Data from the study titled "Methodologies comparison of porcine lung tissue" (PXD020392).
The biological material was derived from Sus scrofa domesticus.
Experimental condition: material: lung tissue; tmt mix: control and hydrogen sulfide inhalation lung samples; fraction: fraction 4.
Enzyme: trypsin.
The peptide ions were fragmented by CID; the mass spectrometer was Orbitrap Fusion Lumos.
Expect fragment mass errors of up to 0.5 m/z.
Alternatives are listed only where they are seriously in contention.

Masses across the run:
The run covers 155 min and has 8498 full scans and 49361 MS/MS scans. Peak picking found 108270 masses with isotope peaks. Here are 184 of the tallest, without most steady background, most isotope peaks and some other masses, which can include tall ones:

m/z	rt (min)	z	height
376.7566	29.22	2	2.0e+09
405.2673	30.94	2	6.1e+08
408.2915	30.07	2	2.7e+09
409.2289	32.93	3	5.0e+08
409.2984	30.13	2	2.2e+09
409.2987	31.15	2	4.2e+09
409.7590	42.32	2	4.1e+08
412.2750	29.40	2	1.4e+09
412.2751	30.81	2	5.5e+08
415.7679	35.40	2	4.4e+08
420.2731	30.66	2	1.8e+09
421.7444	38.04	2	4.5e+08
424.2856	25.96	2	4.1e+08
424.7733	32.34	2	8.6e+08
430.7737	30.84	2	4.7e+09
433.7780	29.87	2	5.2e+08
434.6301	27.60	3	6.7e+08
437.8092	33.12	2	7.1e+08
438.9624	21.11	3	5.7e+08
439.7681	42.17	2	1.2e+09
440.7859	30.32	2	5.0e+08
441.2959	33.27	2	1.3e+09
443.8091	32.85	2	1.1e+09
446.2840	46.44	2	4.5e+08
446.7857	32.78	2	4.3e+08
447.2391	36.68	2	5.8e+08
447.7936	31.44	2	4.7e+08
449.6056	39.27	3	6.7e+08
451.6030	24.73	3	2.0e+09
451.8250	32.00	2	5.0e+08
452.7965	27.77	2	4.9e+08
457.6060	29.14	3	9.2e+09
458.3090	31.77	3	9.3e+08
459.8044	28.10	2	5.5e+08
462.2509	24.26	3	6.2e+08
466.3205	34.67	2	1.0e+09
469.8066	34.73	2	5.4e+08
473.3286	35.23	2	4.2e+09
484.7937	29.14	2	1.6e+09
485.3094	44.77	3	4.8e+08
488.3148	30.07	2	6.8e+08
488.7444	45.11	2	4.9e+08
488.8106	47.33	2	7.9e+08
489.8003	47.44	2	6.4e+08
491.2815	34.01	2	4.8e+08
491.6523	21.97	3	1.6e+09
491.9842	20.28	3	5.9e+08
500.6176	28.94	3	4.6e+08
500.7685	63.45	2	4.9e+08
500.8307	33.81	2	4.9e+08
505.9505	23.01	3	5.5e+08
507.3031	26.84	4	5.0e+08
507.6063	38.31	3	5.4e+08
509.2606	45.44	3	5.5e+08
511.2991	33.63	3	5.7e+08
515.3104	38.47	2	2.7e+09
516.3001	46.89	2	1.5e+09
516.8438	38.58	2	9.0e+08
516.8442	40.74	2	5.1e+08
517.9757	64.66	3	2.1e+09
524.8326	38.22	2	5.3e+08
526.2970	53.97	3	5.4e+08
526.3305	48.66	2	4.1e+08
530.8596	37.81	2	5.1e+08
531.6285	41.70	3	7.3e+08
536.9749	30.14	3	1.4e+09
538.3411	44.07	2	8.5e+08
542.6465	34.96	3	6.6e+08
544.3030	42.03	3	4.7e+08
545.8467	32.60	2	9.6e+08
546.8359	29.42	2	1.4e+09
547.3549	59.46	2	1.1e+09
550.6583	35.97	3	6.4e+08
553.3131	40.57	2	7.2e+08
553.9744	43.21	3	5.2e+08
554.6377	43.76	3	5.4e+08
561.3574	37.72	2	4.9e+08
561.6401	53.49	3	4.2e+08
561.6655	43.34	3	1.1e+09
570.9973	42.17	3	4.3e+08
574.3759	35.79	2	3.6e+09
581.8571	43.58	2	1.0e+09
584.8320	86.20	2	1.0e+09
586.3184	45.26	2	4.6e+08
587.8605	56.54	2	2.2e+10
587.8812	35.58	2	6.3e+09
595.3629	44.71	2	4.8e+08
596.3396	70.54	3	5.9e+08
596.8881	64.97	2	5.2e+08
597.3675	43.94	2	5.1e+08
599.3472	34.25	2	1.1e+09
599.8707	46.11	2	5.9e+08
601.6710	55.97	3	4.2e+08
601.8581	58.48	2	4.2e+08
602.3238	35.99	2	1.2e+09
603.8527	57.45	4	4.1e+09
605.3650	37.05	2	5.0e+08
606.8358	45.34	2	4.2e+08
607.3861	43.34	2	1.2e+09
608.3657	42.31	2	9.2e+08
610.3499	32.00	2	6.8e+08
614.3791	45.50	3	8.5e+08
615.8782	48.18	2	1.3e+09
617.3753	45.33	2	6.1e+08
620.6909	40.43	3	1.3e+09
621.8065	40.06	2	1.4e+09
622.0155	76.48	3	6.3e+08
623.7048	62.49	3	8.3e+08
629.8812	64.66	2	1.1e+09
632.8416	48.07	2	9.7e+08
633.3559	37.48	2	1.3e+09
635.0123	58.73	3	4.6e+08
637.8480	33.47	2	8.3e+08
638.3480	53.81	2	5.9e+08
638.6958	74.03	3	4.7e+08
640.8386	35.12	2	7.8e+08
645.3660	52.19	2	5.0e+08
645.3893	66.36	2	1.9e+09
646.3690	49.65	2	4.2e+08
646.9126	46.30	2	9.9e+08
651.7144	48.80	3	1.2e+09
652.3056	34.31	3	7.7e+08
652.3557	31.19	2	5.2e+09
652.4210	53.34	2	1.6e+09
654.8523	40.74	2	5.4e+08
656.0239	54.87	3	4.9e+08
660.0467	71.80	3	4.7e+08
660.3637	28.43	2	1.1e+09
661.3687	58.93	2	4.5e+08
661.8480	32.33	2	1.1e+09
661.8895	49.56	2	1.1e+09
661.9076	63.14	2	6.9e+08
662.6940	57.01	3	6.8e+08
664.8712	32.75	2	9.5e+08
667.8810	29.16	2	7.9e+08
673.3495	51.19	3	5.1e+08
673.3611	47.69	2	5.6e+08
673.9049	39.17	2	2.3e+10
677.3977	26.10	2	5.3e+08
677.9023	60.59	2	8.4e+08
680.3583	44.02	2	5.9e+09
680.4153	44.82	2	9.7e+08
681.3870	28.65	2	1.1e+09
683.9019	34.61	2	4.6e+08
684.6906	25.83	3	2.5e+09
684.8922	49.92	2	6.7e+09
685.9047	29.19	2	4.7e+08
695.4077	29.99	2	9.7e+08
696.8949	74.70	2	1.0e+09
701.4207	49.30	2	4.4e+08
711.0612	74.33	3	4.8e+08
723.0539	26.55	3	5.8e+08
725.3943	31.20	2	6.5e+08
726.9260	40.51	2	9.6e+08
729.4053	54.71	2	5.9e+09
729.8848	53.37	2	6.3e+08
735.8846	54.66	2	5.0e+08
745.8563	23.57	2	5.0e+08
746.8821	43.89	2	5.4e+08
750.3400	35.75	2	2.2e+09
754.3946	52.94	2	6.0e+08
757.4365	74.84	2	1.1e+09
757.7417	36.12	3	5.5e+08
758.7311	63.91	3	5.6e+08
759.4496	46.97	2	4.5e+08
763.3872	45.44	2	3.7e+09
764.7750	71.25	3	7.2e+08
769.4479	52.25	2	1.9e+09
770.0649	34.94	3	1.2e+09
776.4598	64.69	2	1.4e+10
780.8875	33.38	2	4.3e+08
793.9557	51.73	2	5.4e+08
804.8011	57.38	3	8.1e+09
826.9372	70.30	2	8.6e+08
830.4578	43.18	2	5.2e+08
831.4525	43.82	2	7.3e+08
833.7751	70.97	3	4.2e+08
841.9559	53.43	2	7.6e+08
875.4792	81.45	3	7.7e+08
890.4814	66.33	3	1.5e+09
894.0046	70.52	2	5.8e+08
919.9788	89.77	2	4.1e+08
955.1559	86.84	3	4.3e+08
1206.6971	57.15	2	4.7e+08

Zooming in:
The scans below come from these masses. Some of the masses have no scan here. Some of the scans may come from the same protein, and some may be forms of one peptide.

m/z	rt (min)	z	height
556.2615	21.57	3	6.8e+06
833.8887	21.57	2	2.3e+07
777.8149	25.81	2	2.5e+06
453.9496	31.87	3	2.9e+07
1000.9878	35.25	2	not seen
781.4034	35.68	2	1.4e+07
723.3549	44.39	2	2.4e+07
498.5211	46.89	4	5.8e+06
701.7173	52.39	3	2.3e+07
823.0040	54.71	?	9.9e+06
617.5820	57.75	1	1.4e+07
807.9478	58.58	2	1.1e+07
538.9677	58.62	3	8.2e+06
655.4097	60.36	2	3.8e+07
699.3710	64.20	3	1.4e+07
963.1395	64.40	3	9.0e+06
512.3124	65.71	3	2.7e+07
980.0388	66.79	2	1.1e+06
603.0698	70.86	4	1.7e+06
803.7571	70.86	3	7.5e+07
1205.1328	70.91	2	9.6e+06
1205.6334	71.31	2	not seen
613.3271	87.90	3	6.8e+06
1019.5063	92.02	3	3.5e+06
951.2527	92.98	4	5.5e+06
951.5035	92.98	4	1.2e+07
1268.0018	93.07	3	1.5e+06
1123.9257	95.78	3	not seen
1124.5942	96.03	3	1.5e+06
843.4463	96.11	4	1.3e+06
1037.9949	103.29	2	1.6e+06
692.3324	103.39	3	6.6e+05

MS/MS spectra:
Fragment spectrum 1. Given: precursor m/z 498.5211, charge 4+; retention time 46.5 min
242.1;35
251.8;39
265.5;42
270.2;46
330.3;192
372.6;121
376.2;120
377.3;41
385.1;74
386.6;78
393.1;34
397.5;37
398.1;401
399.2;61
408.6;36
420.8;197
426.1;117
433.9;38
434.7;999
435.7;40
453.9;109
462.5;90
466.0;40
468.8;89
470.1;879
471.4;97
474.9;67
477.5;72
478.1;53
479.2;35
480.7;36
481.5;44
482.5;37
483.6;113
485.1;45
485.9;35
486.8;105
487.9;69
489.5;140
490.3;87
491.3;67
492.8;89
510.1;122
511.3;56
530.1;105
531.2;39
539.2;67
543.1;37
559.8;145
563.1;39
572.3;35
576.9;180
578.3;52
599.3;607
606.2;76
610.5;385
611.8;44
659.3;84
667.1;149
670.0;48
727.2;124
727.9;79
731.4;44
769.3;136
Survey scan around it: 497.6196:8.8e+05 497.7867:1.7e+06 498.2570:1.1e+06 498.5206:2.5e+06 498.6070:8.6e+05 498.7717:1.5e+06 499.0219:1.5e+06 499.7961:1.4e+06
Fragment annotation: 376.2 is y1 +K[+229.1629], 606.2 is y3 +N[+0.9840]D, 453.9 is y5²⁺ +YH, 510.1 is y6²⁺ +I, 610.5 is y8²⁺ +SI, 667.1 is y9²⁺ +I, 731.4 is y10²⁺ +E, 393.1 is b1 +[+229.1629]-Y, 659.3 is b3 +HE, 330.3 is b3²⁺, 486.8 is b6²⁺ +ISI, 377.3 is y1 isotope
Best match: [+229.1629]-YHEISIIYHN[+0.9840]DK[+229.1629] (very high)

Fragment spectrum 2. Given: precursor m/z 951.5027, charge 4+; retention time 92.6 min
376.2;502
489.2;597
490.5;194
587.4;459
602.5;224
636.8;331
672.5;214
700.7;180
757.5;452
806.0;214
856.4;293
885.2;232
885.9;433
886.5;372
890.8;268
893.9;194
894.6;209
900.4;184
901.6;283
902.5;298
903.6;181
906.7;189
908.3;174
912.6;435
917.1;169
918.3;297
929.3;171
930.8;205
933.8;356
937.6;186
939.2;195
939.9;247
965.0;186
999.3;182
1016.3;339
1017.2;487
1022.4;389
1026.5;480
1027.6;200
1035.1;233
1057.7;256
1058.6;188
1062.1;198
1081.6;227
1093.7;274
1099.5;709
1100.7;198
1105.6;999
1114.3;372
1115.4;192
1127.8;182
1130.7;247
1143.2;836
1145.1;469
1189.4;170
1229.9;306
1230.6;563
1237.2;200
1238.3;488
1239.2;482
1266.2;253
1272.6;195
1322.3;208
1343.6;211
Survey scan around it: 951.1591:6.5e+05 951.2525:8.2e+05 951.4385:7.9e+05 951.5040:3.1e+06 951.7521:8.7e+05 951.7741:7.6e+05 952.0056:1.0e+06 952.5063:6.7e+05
Fragment annotation: 376.2 is y1 +K[+229.1629], 489.2 is y2 +L, 902.5 is y6, 893.9 is y14²⁺, 937.6 is y15²⁺ +S, 1016.3 is y17²⁺ +GT, 1145.1 is y19²⁺ +QE, 1230.6 is y21²⁺ +GI, 856.4 is b7, 1026.5 is b9 +GI, 1343.6 is b12 +FVA, 885.9 is b16²⁺, 965.0 is b18²⁺ +GT, 1237.2 is b23²⁺, 1322.3 is b25²⁺ +GL, 1035.1 is b20-H2O²⁺, 1099.5 is b21-H2O²⁺, 636.8 is y9²⁺ or b11²⁺, 1272.6 is y9 or b11, 903.6 is y6 isotope, 1027.6 is b9 isotope
Best match: [+229.1629]-LAGGNDVGIFVAGIQEGTSAEQEGLQEGDQILK[+229.1629] via the M+1 peak (high)

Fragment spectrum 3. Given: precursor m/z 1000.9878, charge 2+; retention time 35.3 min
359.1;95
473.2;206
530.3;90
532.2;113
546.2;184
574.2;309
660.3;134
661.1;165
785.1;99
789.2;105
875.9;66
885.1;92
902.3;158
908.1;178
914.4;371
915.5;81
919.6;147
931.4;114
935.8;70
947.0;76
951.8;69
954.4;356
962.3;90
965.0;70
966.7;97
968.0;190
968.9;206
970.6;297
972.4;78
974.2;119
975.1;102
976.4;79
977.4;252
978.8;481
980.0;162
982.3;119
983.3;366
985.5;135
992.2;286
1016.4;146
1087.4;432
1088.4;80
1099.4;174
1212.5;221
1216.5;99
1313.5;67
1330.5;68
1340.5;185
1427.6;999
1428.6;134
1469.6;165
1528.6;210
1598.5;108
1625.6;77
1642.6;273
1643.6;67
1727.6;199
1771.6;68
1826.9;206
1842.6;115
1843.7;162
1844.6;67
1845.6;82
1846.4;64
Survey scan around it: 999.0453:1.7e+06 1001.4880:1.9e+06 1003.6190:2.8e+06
Fragment annotation: 532.2 is y4, 661.1 is y5 +E, 789.2 is y6 +Q, 902.3 is y7 +L, 1016.4 is y8 +N, 1087.4 is y9 +A, 1216.5 is y10 +E, 1330.5 is y11 +N, 1427.6 is y12 +P, 1528.6 is y13 +T, 1642.6 is y14 +N, 359.1 is b1 +[+229.1629]-E, 473.2 is b2 +N, 574.2 is b3 +T, 914.4 is b6 +PNE, 985.5 is b7 +A, 1099.4 is b8 +N, 1212.5 is b9 +L, 1340.5 is b10 +Q, 1469.6 is b11 +E, 1598.5 is b12 +E, 1727.6 is b13 +E, 1313.5 is y11-NH3, 1625.6 is y14-NH3, 546.2 is a3, 992.2 is precursor-H2O²⁺, 915.5 is b6 isotope, 1088.4 is y9 isotope, 1428.6 is y12 isotope, 1643.6 is y14 isotope
Best match: [+229.1629]-ENTPNEANLQEEEVR (very high)

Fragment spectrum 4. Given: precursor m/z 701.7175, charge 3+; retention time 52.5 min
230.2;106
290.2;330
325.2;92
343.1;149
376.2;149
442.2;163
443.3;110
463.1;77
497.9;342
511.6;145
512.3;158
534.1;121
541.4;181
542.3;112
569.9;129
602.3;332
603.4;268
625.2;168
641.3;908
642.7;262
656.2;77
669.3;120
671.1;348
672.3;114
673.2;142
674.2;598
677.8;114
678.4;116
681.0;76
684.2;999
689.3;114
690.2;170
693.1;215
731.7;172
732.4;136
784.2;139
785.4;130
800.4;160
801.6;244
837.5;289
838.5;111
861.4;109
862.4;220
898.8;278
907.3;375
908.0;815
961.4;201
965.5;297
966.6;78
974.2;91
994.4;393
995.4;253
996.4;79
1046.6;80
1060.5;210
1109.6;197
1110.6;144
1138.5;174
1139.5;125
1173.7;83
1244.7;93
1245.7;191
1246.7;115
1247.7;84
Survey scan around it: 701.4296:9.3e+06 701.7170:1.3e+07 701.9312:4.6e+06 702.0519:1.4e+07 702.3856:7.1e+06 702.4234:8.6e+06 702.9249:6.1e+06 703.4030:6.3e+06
Fragment annotation: 290.2 is y2 +DR, 534.1 is y4 +ED, 671.1 is y5 +H, 784.2 is y6 +I, 994.4 is y8 +PL, 497.9 is y8²⁺, 541.4 is y9²⁺ +S, 1138.5 is y10 +G, 569.9 is y10²⁺, 731.7 is y13²⁺ +PVQ, 641.3 is b4, 837.5 is b6 +PV, 965.5 is b7 +Q, 1109.6 is b9 +GS, 907.3 is b15²⁺, 838.5 is b6 isotope, 966.6 is b7 isotope, 995.4 is y8 isotope, 1110.6 is b9 isotope, 1139.5 is y10 isotope
Best match: [+229.1629]-VQLAPVQGSPLIHEDDR (very high)

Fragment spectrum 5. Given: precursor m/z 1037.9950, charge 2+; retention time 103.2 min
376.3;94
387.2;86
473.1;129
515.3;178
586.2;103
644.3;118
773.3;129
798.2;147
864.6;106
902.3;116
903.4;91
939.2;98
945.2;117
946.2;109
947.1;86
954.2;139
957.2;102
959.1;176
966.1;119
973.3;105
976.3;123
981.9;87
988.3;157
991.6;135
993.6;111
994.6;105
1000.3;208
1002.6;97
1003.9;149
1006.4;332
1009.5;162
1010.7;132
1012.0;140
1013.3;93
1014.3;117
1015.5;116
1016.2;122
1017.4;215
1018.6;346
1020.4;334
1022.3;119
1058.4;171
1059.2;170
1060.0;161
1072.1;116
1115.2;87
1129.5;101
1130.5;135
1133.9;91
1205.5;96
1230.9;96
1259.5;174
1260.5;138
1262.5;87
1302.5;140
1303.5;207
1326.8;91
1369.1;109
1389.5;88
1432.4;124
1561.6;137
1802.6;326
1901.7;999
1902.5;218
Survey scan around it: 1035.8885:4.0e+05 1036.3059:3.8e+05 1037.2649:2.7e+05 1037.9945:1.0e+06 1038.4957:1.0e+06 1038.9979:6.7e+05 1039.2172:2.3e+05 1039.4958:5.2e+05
Fragment annotation: 387.2 is y3 +LVR, 515.3 is y4 +Q, 644.3 is y5 +E, 773.3 is y6 +E, 902.3 is y7 +E, 1017.4 is y8 +D, 1130.5 is y9 +L, 1259.5 is y10 +E, 1901.7 is y16, 473.1 is b4, 586.2 is b5 +L, 945.2 is b8 +TEE, 1058.4 is b9 +L, 1302.5 is b11 +DE, 1260.5 is y10 isotope, 1902.5 is y16 isotope
Best match: [+42.0106]-MEAVLTEELDEEEQLVR (very high)

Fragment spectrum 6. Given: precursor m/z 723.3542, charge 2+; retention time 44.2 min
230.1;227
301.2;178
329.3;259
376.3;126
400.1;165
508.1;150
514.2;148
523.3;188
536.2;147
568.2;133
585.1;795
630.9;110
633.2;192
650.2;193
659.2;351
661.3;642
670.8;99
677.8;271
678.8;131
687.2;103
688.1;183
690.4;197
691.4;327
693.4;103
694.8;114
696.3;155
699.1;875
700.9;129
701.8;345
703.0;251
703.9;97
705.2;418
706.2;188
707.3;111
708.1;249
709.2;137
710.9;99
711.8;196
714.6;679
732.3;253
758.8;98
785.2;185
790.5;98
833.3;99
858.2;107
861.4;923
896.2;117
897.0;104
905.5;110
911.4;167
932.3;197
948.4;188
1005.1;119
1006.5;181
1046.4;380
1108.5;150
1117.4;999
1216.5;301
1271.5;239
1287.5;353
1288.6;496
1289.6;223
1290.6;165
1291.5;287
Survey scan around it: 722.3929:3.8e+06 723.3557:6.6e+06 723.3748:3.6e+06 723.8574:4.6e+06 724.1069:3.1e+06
Fragment annotation: 585.1 is y4, 785.2 is y6 +AE, 932.3 is y7 +F, 1046.4 is y8 +N, 1117.4 is y9 +A, 329.3 is b1 +[+229.1629]-V, 400.1 is b2 +A, 514.2 is b3 +N, 661.3 is b4 +F, 732.3 is b5 +A, 861.4 is b6 +E, 948.4 is b7 +S, 1108.5 is b8 +C[+57.0215], 1271.5 is b9 +Y, 568.2 is y4-NH3, 301.2 is a1, 714.6 is precursor-H2O²⁺
Best match: [+229.1629]-VANFAESC[+57.0215]YR (very high)

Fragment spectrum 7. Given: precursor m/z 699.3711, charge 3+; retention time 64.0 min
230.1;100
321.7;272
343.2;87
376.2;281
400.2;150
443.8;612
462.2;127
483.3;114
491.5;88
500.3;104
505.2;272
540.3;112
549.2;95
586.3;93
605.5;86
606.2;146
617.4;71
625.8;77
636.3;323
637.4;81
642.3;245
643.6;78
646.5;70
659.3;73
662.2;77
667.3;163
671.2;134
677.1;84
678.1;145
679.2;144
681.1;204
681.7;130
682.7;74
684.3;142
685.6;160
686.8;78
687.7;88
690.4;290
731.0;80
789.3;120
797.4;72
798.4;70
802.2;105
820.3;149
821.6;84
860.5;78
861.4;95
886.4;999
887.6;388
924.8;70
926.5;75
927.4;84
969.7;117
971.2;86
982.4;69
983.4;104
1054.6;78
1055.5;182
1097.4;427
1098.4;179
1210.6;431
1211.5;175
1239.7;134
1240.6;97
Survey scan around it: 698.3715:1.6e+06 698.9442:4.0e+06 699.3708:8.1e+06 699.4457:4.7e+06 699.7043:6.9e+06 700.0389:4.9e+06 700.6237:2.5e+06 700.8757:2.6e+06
Fragment annotation: 376.2 is y1 +K[+229.1629], 505.2 is y2 +E, 642.3 is y3 +H, 321.7 is y3²⁺, 789.3 is y4 +F, 886.4 is y5 +P, 443.8 is y5²⁺, 500.3 is y6²⁺ +I, 731.0 is y10²⁺, 636.3 is b3 +[+229.1629]-GYW, 820.3 is b5 +PS, 983.4 is b6 +Y, 1097.4 is b7 +N, 549.2 is b7²⁺, 1210.6 is b8 +I, 606.2 is b8²⁺, 861.4 is b12²⁺, 982.4 is y6-NH3, 483.3 is b6-H2O²⁺, 540.3 is b7-H2O²⁺, 637.4 is b3 isotope, 887.6 is y5 isotope, 1098.4 is b7 isotope, 1211.5 is b8 isotope
Best match: [+229.1629]-GYWPSYNIPFHEK[+229.1629] (very high)

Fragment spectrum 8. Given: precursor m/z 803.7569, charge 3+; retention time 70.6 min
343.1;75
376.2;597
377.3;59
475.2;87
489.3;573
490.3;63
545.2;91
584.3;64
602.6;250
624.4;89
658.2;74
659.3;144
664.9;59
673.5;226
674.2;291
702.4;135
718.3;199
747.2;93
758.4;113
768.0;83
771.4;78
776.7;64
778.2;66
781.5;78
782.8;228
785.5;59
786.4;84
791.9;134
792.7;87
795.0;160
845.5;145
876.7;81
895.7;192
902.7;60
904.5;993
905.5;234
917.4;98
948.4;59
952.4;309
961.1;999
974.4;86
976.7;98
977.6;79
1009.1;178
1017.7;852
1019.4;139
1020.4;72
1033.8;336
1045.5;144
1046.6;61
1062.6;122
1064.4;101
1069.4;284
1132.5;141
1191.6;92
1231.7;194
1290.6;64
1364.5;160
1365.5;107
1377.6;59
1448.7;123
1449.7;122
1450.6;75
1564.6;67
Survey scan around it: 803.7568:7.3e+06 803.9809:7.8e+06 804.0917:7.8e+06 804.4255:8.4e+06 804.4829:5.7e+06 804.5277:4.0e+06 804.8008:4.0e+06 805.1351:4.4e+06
Fragment annotation: 376.2 is y1 +K[+229.1629], 489.3 is y2 +L, 845.5 is y5 +NEI, 974.4 is y6 +E, 1045.5 is y7 +A, 758.4 is b4, 1364.5 is b10, 718.3 is b11²⁺ +A, 1564.6 is b12 +E, 782.8 is b12²⁺, 904.5 is b14²⁺ +NE, 961.1 is b15²⁺ +I, 1017.7 is b16²⁺ +L, 624.4 is b9-H2O²⁺, 952.4 is b15-H2O²⁺, 377.3 is y1 isotope, 490.3 is y2 isotope, 1046.6 is y7 isotope, 1365.5 is b10 isotope
Best match: [+229.1629]-TYYTFDSGTVAENEILK[+229.1629] (very high)

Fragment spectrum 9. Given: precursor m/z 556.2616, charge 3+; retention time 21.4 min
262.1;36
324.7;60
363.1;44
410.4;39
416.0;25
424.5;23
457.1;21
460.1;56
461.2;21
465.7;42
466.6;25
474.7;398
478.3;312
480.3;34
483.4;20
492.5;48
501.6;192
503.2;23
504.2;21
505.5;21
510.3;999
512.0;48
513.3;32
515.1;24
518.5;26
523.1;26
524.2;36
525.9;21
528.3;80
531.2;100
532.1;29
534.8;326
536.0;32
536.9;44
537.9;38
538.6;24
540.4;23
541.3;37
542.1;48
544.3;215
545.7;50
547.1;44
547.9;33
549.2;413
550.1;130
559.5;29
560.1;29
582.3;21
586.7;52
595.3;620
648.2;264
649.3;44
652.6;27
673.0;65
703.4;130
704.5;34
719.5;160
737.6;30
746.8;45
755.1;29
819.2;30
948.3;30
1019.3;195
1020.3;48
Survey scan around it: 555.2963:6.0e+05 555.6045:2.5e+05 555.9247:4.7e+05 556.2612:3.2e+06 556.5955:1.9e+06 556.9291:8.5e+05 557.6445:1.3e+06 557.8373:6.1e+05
Fragment annotation: 262.1 is y2 +SR, 363.1 is y3 +T, 478.3 is y4 +D, 549.2 is y5 +A, 648.2 is y6 +V, 719.5 is y7 +A, 503.2 is b3 +[+229.1629]-ADS, 819.2 is b6 +SND, 948.3 is b7 +E, 474.7 is b7²⁺, 1019.3 is b8 +A, 510.3 is b8²⁺, 595.3 is b10²⁺ +VA, 703.4 is b12²⁺ +DT, 531.2 is y5-H2O, 501.6 is b8-H2O²⁺ or b8-NH3²⁺, 550.1 is y5 isotope, 649.3 is y6 isotope, 1020.3 is b8 isotope
Best match: [+229.1629]-ADSSNDEAVADTSR (very high)

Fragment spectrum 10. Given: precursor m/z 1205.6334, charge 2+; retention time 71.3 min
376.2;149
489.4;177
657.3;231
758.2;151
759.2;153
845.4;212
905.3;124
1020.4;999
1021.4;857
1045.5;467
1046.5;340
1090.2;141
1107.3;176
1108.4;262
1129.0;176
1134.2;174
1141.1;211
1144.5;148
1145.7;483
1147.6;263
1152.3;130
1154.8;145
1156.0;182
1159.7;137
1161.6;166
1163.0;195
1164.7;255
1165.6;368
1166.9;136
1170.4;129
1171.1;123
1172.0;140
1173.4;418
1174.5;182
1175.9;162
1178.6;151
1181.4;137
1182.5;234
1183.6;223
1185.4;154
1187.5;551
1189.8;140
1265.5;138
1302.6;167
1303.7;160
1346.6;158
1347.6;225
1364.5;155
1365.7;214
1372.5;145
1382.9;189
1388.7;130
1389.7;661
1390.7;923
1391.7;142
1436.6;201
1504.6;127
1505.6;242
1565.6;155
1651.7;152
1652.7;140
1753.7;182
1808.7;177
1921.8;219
Fragment annotation: 376.2 is y1 +K[+229.1629], 489.4 is y2 +L, 845.4 is y5 +NEI, 1045.5 is y7 +AE, 1144.5 is y8 +V, 1302.6 is y10 +GT, 1389.7 is y11 +S, 1651.7 is y13 +FD, 657.3 is b3 +[+229.1629]-TYY, 758.2 is b4 +T, 905.3 is b5 +F, 1020.4 is b6 +D, 1107.3 is b7 +S, 1265.5 is b9 +GT, 1364.5 is b10 +V, 1346.6 is b10-H2O, 1046.5 is y7 isotope, 1303.7 is y10 isotope, 1652.7 is y13 isotope
Best match: [+229.1629]-TYYTFDSGTVAENEILK[+229.1629] via the M+1 peak (very high)

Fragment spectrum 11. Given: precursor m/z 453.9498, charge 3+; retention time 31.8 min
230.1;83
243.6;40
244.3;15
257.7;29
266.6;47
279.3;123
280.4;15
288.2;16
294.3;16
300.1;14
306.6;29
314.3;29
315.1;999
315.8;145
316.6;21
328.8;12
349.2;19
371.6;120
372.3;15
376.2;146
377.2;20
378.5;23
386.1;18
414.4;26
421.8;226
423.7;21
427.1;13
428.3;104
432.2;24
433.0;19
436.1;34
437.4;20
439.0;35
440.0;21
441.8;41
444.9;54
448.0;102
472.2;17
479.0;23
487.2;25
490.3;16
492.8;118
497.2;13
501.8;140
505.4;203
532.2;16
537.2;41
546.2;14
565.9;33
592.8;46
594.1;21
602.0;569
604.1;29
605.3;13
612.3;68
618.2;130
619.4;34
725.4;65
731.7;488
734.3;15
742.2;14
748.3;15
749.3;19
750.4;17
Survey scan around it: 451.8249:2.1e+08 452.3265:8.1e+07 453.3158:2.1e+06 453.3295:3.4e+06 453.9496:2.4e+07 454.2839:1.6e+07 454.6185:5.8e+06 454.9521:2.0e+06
Fragment annotation: 376.2 is y1 +K[+229.1629], 505.4 is y2 +E, 618.2 is y3 +L, 731.7 is y4 +I, 423.7 is y5²⁺ +D, 315.1 is b3²⁺ +[+229.1629]-RQD, 371.6 is b4²⁺ +I, 428.3 is b5²⁺ +L, 492.8 is b6²⁺ +E, 448.0 is precursor-H2O³⁺, 377.2 is y1 isotope, 619.4 is y3 isotope
Best match: [+229.1629]-RQDILEK[+229.1629] (very high)

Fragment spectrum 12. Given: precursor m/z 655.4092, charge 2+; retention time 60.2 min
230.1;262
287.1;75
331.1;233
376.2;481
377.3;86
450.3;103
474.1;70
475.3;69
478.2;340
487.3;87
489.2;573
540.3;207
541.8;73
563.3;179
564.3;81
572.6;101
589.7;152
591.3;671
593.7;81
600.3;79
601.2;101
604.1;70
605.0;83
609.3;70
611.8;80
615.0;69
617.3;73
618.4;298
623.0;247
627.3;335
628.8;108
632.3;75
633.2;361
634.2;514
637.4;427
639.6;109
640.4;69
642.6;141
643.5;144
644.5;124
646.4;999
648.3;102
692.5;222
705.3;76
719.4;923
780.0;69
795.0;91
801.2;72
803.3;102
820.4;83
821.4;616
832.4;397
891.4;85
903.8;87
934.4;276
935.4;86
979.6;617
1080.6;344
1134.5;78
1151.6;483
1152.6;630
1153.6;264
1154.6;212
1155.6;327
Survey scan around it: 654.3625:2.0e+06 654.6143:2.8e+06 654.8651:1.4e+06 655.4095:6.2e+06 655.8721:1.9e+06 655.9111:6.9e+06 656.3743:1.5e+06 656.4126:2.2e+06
Fragment annotation: 376.2 is y1 +K[+229.1629], 489.2 is y2 +L, 618.4 is y3 +E, 719.4 is y4 +T, 832.4 is y5 +I, 979.6 is y6 +F, 331.1 is b1 +[+229.1629]-T, 478.2 is b2 +F, 591.3 is b3 +I, 821.4 is b5 +TE, 934.4 is b6 +L, 600.3 is y3-H2O, 601.2 is y3-NH3, 803.3 is b5-H2O, 450.3 is a2, 563.3 is a3, 646.4 is precursor-H2O²⁺, 377.3 is y1 isotope, 935.4 is b6 isotope
Best match: [+229.1629]-TFITELK[+229.1629] (high); [+229.1629]-TFLTELK[+229.1629] (very low)
The sequence fits with Ile and with Leu.

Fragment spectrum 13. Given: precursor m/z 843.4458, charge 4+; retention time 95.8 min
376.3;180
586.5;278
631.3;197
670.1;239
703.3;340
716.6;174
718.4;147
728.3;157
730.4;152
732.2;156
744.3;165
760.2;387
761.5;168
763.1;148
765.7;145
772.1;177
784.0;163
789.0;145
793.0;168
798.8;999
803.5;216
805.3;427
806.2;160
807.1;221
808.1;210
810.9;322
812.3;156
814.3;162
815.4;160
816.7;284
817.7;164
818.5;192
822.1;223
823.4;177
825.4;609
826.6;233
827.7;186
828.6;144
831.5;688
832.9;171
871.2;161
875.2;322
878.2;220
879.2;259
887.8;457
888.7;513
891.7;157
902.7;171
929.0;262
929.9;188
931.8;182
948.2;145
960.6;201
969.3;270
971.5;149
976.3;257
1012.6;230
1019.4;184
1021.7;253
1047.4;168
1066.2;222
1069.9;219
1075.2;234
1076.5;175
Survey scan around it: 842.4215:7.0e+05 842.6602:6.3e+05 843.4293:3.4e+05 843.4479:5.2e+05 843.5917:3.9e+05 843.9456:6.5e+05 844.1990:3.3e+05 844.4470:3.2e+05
Fragment annotation: 376.3 is y1 +K[+229.1629], 703.3 is y4 +PDD, 760.2 is y5 +G, 875.2 is y6 +D, 976.3 is y7 +T, 1047.4 is y17²⁺, 1076.5 is b8, 831.5 is b14²⁺, 887.8 is b15²⁺ +I, 969.3 is b16²⁺ +Y, 728.3 is b4-H2O
Best match: [+229.1629]-TWQTAATSLSASNLIYPIFVTDGPDDK[+229.1629] via the M+1 peak (high)

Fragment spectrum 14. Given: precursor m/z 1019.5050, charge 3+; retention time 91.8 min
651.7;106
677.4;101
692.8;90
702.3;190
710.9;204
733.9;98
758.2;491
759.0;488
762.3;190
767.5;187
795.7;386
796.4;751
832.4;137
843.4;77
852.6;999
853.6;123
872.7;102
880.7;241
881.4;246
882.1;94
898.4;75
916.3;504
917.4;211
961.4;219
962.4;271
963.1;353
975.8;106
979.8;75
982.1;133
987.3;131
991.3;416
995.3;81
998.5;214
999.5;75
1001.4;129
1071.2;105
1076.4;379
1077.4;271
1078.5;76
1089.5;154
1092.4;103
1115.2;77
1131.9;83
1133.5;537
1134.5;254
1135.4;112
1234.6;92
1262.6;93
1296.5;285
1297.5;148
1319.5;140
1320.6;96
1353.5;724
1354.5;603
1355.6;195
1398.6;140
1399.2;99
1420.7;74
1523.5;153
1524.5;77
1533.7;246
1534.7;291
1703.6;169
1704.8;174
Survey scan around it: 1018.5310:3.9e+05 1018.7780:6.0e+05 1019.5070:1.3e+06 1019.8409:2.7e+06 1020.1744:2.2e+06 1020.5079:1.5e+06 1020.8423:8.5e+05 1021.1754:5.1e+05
Fragment annotation: 916.3 is y8, 1076.4 is y9 +C[+57.0215], 1133.5 is y10 +G, 1296.5 is y11 +Y, 1353.5 is y12 +G, 677.4 is y12²⁺, 733.9 is y13²⁺ +I, 1523.5 is y14 +G, 762.3 is y14²⁺, 832.4 is b5, 961.4 is b6 +E, 1089.5 is b7 +Q, 1319.5 is b9 +TE, 1420.7 is b10 +T, 1533.7 is b11 +L, 795.7 is b12²⁺ +G, 852.6 is b13²⁺ +I, 880.7 is b14²⁺ +G, 962.4 is b15²⁺ +Y, 991.3 is b16²⁺ +G, 1071.2 is b17²⁺ +C[+57.0215], 1398.6 is b23²⁺, 898.4 is y8-H2O, 843.4 is b13-H2O²⁺, 982.1 is b16-H2O²⁺, 917.4 is y8 isotope, 1077.4 is y9 isotope, 1134.5 is y10 isotope, 1297.5 is y11 isotope, 1320.6 is b9 isotope, 1354.5 is y12 isotope, 1524.5 is y14 isotope, 1534.7 is b11 isotope
Best match: [+229.1629]-DFNLLEQTETLGIGYGC[+57.0215]PEDSLISR (very high)

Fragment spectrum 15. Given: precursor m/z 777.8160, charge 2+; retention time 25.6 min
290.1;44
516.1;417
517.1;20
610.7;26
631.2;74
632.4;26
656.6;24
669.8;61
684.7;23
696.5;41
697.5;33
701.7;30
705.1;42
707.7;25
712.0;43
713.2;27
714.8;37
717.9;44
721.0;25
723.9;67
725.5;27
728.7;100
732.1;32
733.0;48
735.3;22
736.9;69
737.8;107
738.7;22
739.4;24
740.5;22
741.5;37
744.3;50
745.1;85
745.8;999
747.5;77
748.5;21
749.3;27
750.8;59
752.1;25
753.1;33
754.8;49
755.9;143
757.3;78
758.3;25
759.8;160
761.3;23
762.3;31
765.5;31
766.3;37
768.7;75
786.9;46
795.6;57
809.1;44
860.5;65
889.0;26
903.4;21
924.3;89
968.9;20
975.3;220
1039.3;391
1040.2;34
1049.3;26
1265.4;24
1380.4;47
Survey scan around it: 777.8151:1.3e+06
Fragment annotation: 290.1 is y2 +DR, 516.1 is y4 +PE, 631.2 is y5 +D, 1049.3 is y9, 924.3 is b6, 1039.3 is b7 +D, 1265.4 is b9 +PE, 1380.4 is b10 +D, 975.3 is y8-NH3, 517.1 is y4 isotope, 632.4 is y5 isotope, 1040.2 is b7 isotope
Best match: [+229.1629]-M[+15.9949]EGMDDDPEDR (high)

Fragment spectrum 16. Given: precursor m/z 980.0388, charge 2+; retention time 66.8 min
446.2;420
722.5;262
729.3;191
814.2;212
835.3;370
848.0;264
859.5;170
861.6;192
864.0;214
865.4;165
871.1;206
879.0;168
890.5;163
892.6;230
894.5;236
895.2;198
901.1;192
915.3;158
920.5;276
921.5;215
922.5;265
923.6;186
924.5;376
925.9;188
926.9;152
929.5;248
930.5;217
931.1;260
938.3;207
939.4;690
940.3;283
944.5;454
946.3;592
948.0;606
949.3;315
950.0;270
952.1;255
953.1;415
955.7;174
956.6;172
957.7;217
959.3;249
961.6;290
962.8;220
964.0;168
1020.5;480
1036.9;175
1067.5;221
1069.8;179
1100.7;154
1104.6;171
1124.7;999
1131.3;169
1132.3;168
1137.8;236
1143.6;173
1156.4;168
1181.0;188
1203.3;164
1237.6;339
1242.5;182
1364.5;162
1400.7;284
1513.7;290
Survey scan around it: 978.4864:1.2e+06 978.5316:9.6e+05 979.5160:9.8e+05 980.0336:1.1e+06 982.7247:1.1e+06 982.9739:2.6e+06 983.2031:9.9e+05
Fragment annotation: 939.4 is y8, 1067.5 is y10 +GA, 1124.7 is y11 +G, 1237.6 is y12 +I, 1400.7 is y13 +Y, 1513.7 is y14 +I, 446.2 is b2 +[+229.1629]-TD, 722.5 is b4 +IY, 835.3 is b5 +I, 892.6 is b6 +G, 949.3 is b7 +G, 1020.5 is b8 +A, 940.3 is y8 isotope
Best match: [+229.1629]-TDIYIGGAPPEILQSR (high)

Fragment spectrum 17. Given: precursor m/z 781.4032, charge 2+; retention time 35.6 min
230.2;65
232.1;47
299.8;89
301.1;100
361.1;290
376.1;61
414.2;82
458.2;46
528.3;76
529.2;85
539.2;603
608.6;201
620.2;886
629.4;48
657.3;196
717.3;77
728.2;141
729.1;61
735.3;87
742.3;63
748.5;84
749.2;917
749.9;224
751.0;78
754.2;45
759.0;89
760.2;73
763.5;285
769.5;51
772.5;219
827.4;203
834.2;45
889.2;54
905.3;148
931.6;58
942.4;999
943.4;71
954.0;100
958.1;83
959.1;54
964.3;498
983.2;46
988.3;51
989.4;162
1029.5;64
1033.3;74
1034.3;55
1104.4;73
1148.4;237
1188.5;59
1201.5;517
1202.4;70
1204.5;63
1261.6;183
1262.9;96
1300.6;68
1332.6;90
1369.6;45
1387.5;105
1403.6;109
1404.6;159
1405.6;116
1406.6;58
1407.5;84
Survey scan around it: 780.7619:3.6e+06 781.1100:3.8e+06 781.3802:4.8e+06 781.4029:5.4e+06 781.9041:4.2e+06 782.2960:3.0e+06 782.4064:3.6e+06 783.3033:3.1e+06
Fragment annotation: 361.1 is y3 +VSR, 620.2 is y6 +SGD, 735.3 is y7 +D, 834.2 is y8 +V, 905.3 is y9 +A, 1148.4 is y11 +NE, 1261.6 is y12 +I, 301.1 is b1 +[+229.1629]-A, 414.2 is b2 +I, 528.3 is b3 +N, 657.3 is b4 +E, 728.2 is b5 +A, 827.4 is b6 +V, 942.4 is b7 +D, 1029.5 is b8 +S, 1201.5 is b10 +GD, 1300.6 is b11 +V, 1387.5 is b12 +S, 458.2 is y4-H2O, 717.3 is y7-H2O, 1369.6 is b12-H2O, 629.4 is a4, 772.5 is precursor-H2O²⁺, 729.1 is b5 isotope, 943.4 is b7 isotope, 1202.4 is b10 isotope
Best match: [+229.1629]-AINEAVDSGDVSR (very high)

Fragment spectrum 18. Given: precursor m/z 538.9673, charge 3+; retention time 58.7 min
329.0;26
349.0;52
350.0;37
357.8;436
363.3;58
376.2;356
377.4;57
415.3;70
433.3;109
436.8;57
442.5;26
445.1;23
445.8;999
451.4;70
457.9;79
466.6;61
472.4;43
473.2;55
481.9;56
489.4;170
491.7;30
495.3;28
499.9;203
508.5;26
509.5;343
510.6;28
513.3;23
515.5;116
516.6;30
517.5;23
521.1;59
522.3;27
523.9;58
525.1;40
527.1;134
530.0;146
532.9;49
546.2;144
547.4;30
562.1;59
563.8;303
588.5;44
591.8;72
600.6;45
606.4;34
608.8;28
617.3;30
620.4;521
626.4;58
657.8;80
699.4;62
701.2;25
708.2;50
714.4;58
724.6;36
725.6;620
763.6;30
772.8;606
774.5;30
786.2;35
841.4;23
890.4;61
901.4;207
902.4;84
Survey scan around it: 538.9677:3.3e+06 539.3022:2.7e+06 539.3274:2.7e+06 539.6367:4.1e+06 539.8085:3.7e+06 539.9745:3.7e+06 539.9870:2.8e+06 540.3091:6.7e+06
Fragment annotation: 376.2 is y1 +K[+229.1629], 489.4 is y2 +L, 546.2 is y3 +G, 714.4 is y5 +PA, 357.8 is y5²⁺, 513.3 is b3 +[+229.1629]-DAP, 901.4 is b6 +SWD, 563.8 is b9²⁺ +PAG, 620.4 is b10²⁺ +L, 377.4 is y1 isotope, 547.4 is y3 isotope, 902.4 is b6 isotope
Best match: [+229.1629]-DAPSWDPAGLK[+229.1629] (very high)

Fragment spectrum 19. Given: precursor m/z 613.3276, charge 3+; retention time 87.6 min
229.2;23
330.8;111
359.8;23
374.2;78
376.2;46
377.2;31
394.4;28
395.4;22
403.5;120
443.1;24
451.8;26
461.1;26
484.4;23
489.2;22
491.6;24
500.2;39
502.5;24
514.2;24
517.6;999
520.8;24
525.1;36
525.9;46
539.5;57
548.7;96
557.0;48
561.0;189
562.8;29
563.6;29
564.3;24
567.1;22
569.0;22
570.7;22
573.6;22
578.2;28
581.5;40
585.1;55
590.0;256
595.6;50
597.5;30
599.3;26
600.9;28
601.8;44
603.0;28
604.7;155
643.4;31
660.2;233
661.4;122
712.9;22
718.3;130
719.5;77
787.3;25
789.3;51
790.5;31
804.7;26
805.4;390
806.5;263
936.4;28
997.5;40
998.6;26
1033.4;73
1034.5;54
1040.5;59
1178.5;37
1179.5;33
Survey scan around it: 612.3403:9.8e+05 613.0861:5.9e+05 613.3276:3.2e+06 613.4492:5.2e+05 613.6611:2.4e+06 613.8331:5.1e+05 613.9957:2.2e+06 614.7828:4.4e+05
Fragment annotation: 660.2 is y5, 330.8 is y5²⁺, 789.3 is y6 +E, 936.4 is y7 +F, 1033.4 is y8 +P, 517.6 is y8²⁺, 561.0 is y9²⁺ +S, 718.3 is b4, 805.4 is b5 +S, 451.8 is b6²⁺ +P, 1178.5 is b8 +FE, 590.0 is b8²⁺, 661.4 is y5 isotope, 719.5 is b4 isotope, 790.5 is y6 isotope, 806.5 is b5 isotope, 1034.5 is y8 isotope, 1179.5 is b8 isotope
Best match: [+229.1629]-LFEVSPFEPWTTR (very high)

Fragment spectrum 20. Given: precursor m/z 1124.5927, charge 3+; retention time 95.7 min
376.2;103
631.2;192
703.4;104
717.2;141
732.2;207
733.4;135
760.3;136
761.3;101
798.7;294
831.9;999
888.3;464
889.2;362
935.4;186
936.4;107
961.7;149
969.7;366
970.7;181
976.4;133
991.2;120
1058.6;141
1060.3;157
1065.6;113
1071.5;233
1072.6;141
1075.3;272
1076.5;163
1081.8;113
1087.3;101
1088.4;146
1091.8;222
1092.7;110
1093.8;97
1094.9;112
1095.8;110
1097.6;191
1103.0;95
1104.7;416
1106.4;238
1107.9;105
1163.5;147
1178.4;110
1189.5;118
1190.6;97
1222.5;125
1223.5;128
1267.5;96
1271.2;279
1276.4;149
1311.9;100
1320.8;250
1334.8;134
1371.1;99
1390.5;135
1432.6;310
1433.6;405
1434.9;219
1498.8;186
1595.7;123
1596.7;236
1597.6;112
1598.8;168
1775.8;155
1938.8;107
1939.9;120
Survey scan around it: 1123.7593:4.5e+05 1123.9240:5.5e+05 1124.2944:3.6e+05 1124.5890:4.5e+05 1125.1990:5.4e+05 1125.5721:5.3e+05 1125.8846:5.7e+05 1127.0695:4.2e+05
Fragment annotation: 376.2 is y1 +K[+229.1629], 703.4 is y4 +PDD, 760.3 is y5 +G, 976.4 is y7 +TD, 1075.3 is y8 +V, 1222.5 is y9 +F, 1432.6 is y11 +PI, 1595.7 is y12 +Y, 1189.5 is b9, 1276.4 is b10 +S, 831.9 is b14²⁺, 969.7 is b16²⁺ +IY, 1065.6 is b18-H2O²⁺, 888.3 is b6 or b15²⁺, 1058.6 is b8-H2O or y8-NH3, 1190.6 is b9 isotope
Best match: [+229.1629]-TWQTAATSLSASNLIYPIFVTDGPDDK[+229.1629] via the M+2 peak (moderate); [+229.1629]-TWQTAATSLSASN[+0.9840]LIYPIFVTDGPDDK[+229.1629] via the M+1 peak (very low)
A deamidated peptide is hard to tell from a heavier isotope of the unmodified one.

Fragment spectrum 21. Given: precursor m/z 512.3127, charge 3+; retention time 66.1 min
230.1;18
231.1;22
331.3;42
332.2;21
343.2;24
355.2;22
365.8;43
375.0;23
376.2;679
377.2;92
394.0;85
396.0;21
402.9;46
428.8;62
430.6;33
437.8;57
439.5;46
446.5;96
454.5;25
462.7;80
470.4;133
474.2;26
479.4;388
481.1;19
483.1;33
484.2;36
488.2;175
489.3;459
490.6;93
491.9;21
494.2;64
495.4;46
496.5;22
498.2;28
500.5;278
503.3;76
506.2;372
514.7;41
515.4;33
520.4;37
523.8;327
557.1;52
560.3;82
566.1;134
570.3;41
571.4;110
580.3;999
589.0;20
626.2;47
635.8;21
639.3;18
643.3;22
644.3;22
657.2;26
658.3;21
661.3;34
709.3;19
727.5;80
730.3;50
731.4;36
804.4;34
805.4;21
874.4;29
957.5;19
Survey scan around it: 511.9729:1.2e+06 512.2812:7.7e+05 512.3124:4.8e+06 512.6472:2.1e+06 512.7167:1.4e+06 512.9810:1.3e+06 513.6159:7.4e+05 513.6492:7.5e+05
Fragment annotation: 376.2 is y1 +K[+229.1629], 489.3 is y2 +L, 560.3 is y3 +A, 661.3 is y4 +T, 343.2 is b1 +[+229.1629]-I, 874.4 is b6, 488.2 is b7²⁺ +T, 523.8 is b8²⁺ +A, 580.3 is b9²⁺ +L, 446.5 is y6-H2O²⁺, 709.3 is b5-H2O, 957.5 is b7-H2O, 479.4 is b7-H2O²⁺, 571.4 is b9-H2O²⁺, 506.2 is precursor-H2O³⁺, 377.2 is y1 isotope
Best match: [+229.1629]-IPADTFTALK[+229.1629] (very high)

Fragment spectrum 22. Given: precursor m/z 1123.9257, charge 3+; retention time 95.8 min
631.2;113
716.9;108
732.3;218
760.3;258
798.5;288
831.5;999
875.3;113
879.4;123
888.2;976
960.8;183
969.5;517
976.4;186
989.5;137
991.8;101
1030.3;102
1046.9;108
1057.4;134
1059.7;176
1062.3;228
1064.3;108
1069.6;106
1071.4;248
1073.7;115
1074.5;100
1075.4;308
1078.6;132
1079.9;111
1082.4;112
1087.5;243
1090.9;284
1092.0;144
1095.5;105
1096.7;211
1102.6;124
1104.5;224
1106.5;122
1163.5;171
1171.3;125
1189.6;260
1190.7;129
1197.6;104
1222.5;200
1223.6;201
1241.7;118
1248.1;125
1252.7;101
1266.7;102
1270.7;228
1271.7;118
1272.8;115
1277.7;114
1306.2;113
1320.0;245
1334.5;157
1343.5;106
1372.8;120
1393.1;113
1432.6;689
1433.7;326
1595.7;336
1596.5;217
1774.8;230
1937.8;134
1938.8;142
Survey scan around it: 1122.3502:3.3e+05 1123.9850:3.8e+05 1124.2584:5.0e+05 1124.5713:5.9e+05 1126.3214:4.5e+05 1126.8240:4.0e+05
Fragment annotation: 760.3 is y5, 875.3 is y6 +D, 976.4 is y7 +T, 1075.4 is y8 +V, 1222.5 is y9 +F, 1432.6 is y11 +PI, 716.9 is y11²⁺, 1595.7 is y12 +Y, 798.5 is y12²⁺, 1090.9 is y18²⁺, 1241.7 is y21²⁺ +TSL, 989.5 is b7, 1189.6 is b9 +SL, 831.5 is b14²⁺, 1774.8 is b15 +I, 888.2 is b15²⁺, 1937.8 is b16 +Y, 969.5 is b16²⁺, 1197.6 is b20²⁺, 1248.1 is b21²⁺ +T, 1190.7 is b9 isotope, 1433.7 is y11 isotope, 1596.5 is y12 isotope, 1938.8 is b16 isotope
Best match: [+229.1629]-TWQTAATSLSASNLIYPIFVTDGPDDK[+229.1629] (high)

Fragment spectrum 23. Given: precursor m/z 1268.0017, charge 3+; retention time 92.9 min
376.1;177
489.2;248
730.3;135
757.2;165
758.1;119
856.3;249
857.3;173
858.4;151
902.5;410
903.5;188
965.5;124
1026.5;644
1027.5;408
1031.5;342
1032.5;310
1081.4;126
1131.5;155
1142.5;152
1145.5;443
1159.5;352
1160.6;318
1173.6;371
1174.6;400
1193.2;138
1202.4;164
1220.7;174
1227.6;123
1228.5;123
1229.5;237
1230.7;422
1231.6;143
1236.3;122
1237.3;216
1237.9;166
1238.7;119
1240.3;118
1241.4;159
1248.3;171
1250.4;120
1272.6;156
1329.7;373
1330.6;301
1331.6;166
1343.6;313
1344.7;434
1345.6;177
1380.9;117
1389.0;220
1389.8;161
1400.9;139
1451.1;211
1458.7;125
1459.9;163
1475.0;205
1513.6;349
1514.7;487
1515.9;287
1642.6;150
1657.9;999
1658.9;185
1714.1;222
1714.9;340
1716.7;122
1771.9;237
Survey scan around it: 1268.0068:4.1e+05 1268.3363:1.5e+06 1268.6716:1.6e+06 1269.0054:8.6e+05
Fragment annotation: 376.1 is y1 +K[+229.1629], 489.2 is y2 +L, 902.5 is y6, 1031.5 is y7 +E, 1159.5 is y8 +Q, 1329.7 is y10 +GL, 1458.7 is y11 +E, 1081.4 is y18²⁺, 1145.5 is y19²⁺ +Q, 1389.0 is y24²⁺, 757.2 is b6, 856.3 is b7 +V, 1026.5 is b9 +GI, 1173.6 is b10 +F, 1343.6 is b12 +VA, 1513.6 is b14 +GI, 965.5 is b18²⁺, 1237.3 is b23²⁺, 1451.1 is b27²⁺, 1714.1 is b32²⁺, 1142.5 is y8-NH3, 730.3 is y4 or y11²⁺, 1272.6 is y9 or b11, 857.3 is b7 isotope, 903.5 is y6 isotope, 1027.5 is b9 isotope, 1160.6 is y8 isotope, 1330.6 is y10 isotope
Best match: [+229.1629]-LAGGNDVGIFVAGIQEGTSAEQEGLQEGDQILK[+229.1629] (very high)

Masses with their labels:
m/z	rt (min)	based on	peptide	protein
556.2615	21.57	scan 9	[+229.1629]-ADSSNDEAVADTSR	Laminin subunit alpha-4 (A0A4X1V4N3)
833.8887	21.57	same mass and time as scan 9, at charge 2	[+229.1629]-ADSSNDEAVADTSR	Laminin subunit alpha-4 (A0A4X1V4N3)
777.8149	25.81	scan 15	[+229.1629]-M[+15.9949]EGMDDDPEDR	TJP2
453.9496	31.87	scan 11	[+229.1629]-RQDILEK[+229.1629]	CYP7B1
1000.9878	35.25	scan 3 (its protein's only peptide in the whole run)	[+229.1629]-ENTPNEANLQEEEVR	RNA-binding protein with multiple splicing isoform X3 (A0A480HZ78) (rests on one peptide)
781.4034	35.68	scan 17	[+229.1629]-AINEAVDSGDVSR	ZNF774
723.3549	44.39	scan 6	[+229.1629]-VANFAESC[+57.0215]YR	Laminin subunit alpha-4 (A0A4X1V4N3)
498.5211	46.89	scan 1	[+229.1629]-YHEISIIYHN[+0.9840]DK[+229.1629]	Laminin subunit alpha-4 (A0A4X1V4N3)
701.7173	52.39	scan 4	[+229.1629]-VQLAPVQGSPLIHEDDR	TJP2
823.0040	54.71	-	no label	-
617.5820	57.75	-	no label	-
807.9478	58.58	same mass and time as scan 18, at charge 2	[+229.1629]-DAPSWDPAGLK[+229.1629]	Laminin subunit alpha-4 (A0A4X1V4N3)
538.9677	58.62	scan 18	[+229.1629]-DAPSWDPAGLK[+229.1629]	Laminin subunit alpha-4 (A0A4X1V4N3)
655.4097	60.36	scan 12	[+229.1629]-TFITELK[+229.1629]	CYP7B1
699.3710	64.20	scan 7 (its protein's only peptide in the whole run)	[+229.1629]-GYWPSYNIPFHEK[+229.1629]	PLBD1 (rests on one peptide)
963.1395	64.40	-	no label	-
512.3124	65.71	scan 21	[+229.1629]-IPADTFTALK[+229.1629]	ZNF774
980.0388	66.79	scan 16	[+229.1629]-TDIYIGGAPPEILQSR	Laminin subunit alpha-4 (A0A4X1V4N3)
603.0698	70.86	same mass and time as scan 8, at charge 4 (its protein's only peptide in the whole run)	[+229.1629]-TYYTFDSGTVAENEILK[+229.1629]	Indolethylamine N-methyltransferase (A0A480ZLY1) (rests on one peptide)
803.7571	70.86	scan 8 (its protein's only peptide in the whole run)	[+229.1629]-TYYTFDSGTVAENEILK[+229.1629]	Indolethylamine N-methyltransferase (A0A480ZLY1) (rests on one peptide)
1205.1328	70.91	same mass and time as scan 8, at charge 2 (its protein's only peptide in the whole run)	[+229.1629]-TYYTFDSGTVAENEILK[+229.1629]	Indolethylamine N-methyltransferase (A0A480ZLY1) (rests on one peptide)
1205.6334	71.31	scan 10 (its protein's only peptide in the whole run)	[+229.1629]-TYYTFDSGTVAENEILK[+229.1629] via the M+1 peak	Indolethylamine N-methyltransferase (A0A480ZLY1) (rests on one peptide)
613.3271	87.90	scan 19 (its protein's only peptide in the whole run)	[+229.1629]-LFEVSPFEPWTTR	NDUFA9 (rests on one peptide)
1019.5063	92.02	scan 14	[+229.1629]-DFNLLEQTETLGIGYGC[+57.0215]PEDSLISR	Laminin subunit alpha-4 (A0A4X1V4N3)
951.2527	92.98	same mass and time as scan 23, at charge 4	[+229.1629]-LAGGNDVGIFVAGIQEGTSAEQEGLQEGDQILK[+229.1629]	TJP2
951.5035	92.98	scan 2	[+229.1629]-LAGGNDVGIFVAGIQEGTSAEQEGLQEGDQILK[+229.1629] via the M+1 peak	TJP2
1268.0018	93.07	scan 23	[+229.1629]-LAGGNDVGIFVAGIQEGTSAEQEGLQEGDQILK[+229.1629]	TJP2
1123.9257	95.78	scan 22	[+229.1629]-TWQTAATSLSASNLIYPIFVTDGPDDK[+229.1629]	Delta-aminolevulinic acid dehydratase (A0A4X1V2V7)
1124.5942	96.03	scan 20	[+229.1629]-TWQTAATSLSASNLIYPIFVTDGPDDK[+229.1629] via the M+2 peak (uncertain)	Delta-aminolevulinic acid dehydratase (A0A4X1V2V7)
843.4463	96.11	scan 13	[+229.1629]-TWQTAATSLSASNLIYPIFVTDGPDDK[+229.1629] via the M+1 peak	Delta-aminolevulinic acid dehydratase (A0A4X1V2V7)
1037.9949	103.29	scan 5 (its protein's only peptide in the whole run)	[+42.0106]-MEAVLTEELDEEEQLVR	OTUD6B (rests on one peptide)
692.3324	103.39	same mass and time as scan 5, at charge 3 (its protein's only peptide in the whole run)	[+42.0106]-MEAVLTEELDEEEQLVR	OTUD6B (rests on one peptide)

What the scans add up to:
- Scans 1, 6, 9, 14, 16 and 18: 6 peptides of Laminin subunit alpha-4 (A0A4X1V4N3). These scans cover residues 139-148, 683-696, 1137-1148, 1172-1187, 1212-1236 and 1436-1446 of its 1824 residues.
- Scans 2, 4, 15 and 23: 3 peptides of Tight junction protein 2 (TJP2, A0A8D1VM81). These scans cover residues 146-162, 539-571 and 904-914 of its 1204 residues.
- Scans 11 and 12: 2 peptides of 25/26-hydroxycholesterol 7alpha-hydroxylase (CYP7B1, A0A4X1V1S8). These scans cover residues 211-217 and 271-277 of its 510 residues.
- Scans 17 and 21: 2 peptides of Ras GTPase-activating-like protein IQGAP1 (ZNF774, A0A8D1QUC7). These scans cover residues 284-293 and 681-693 of its 1709 residues.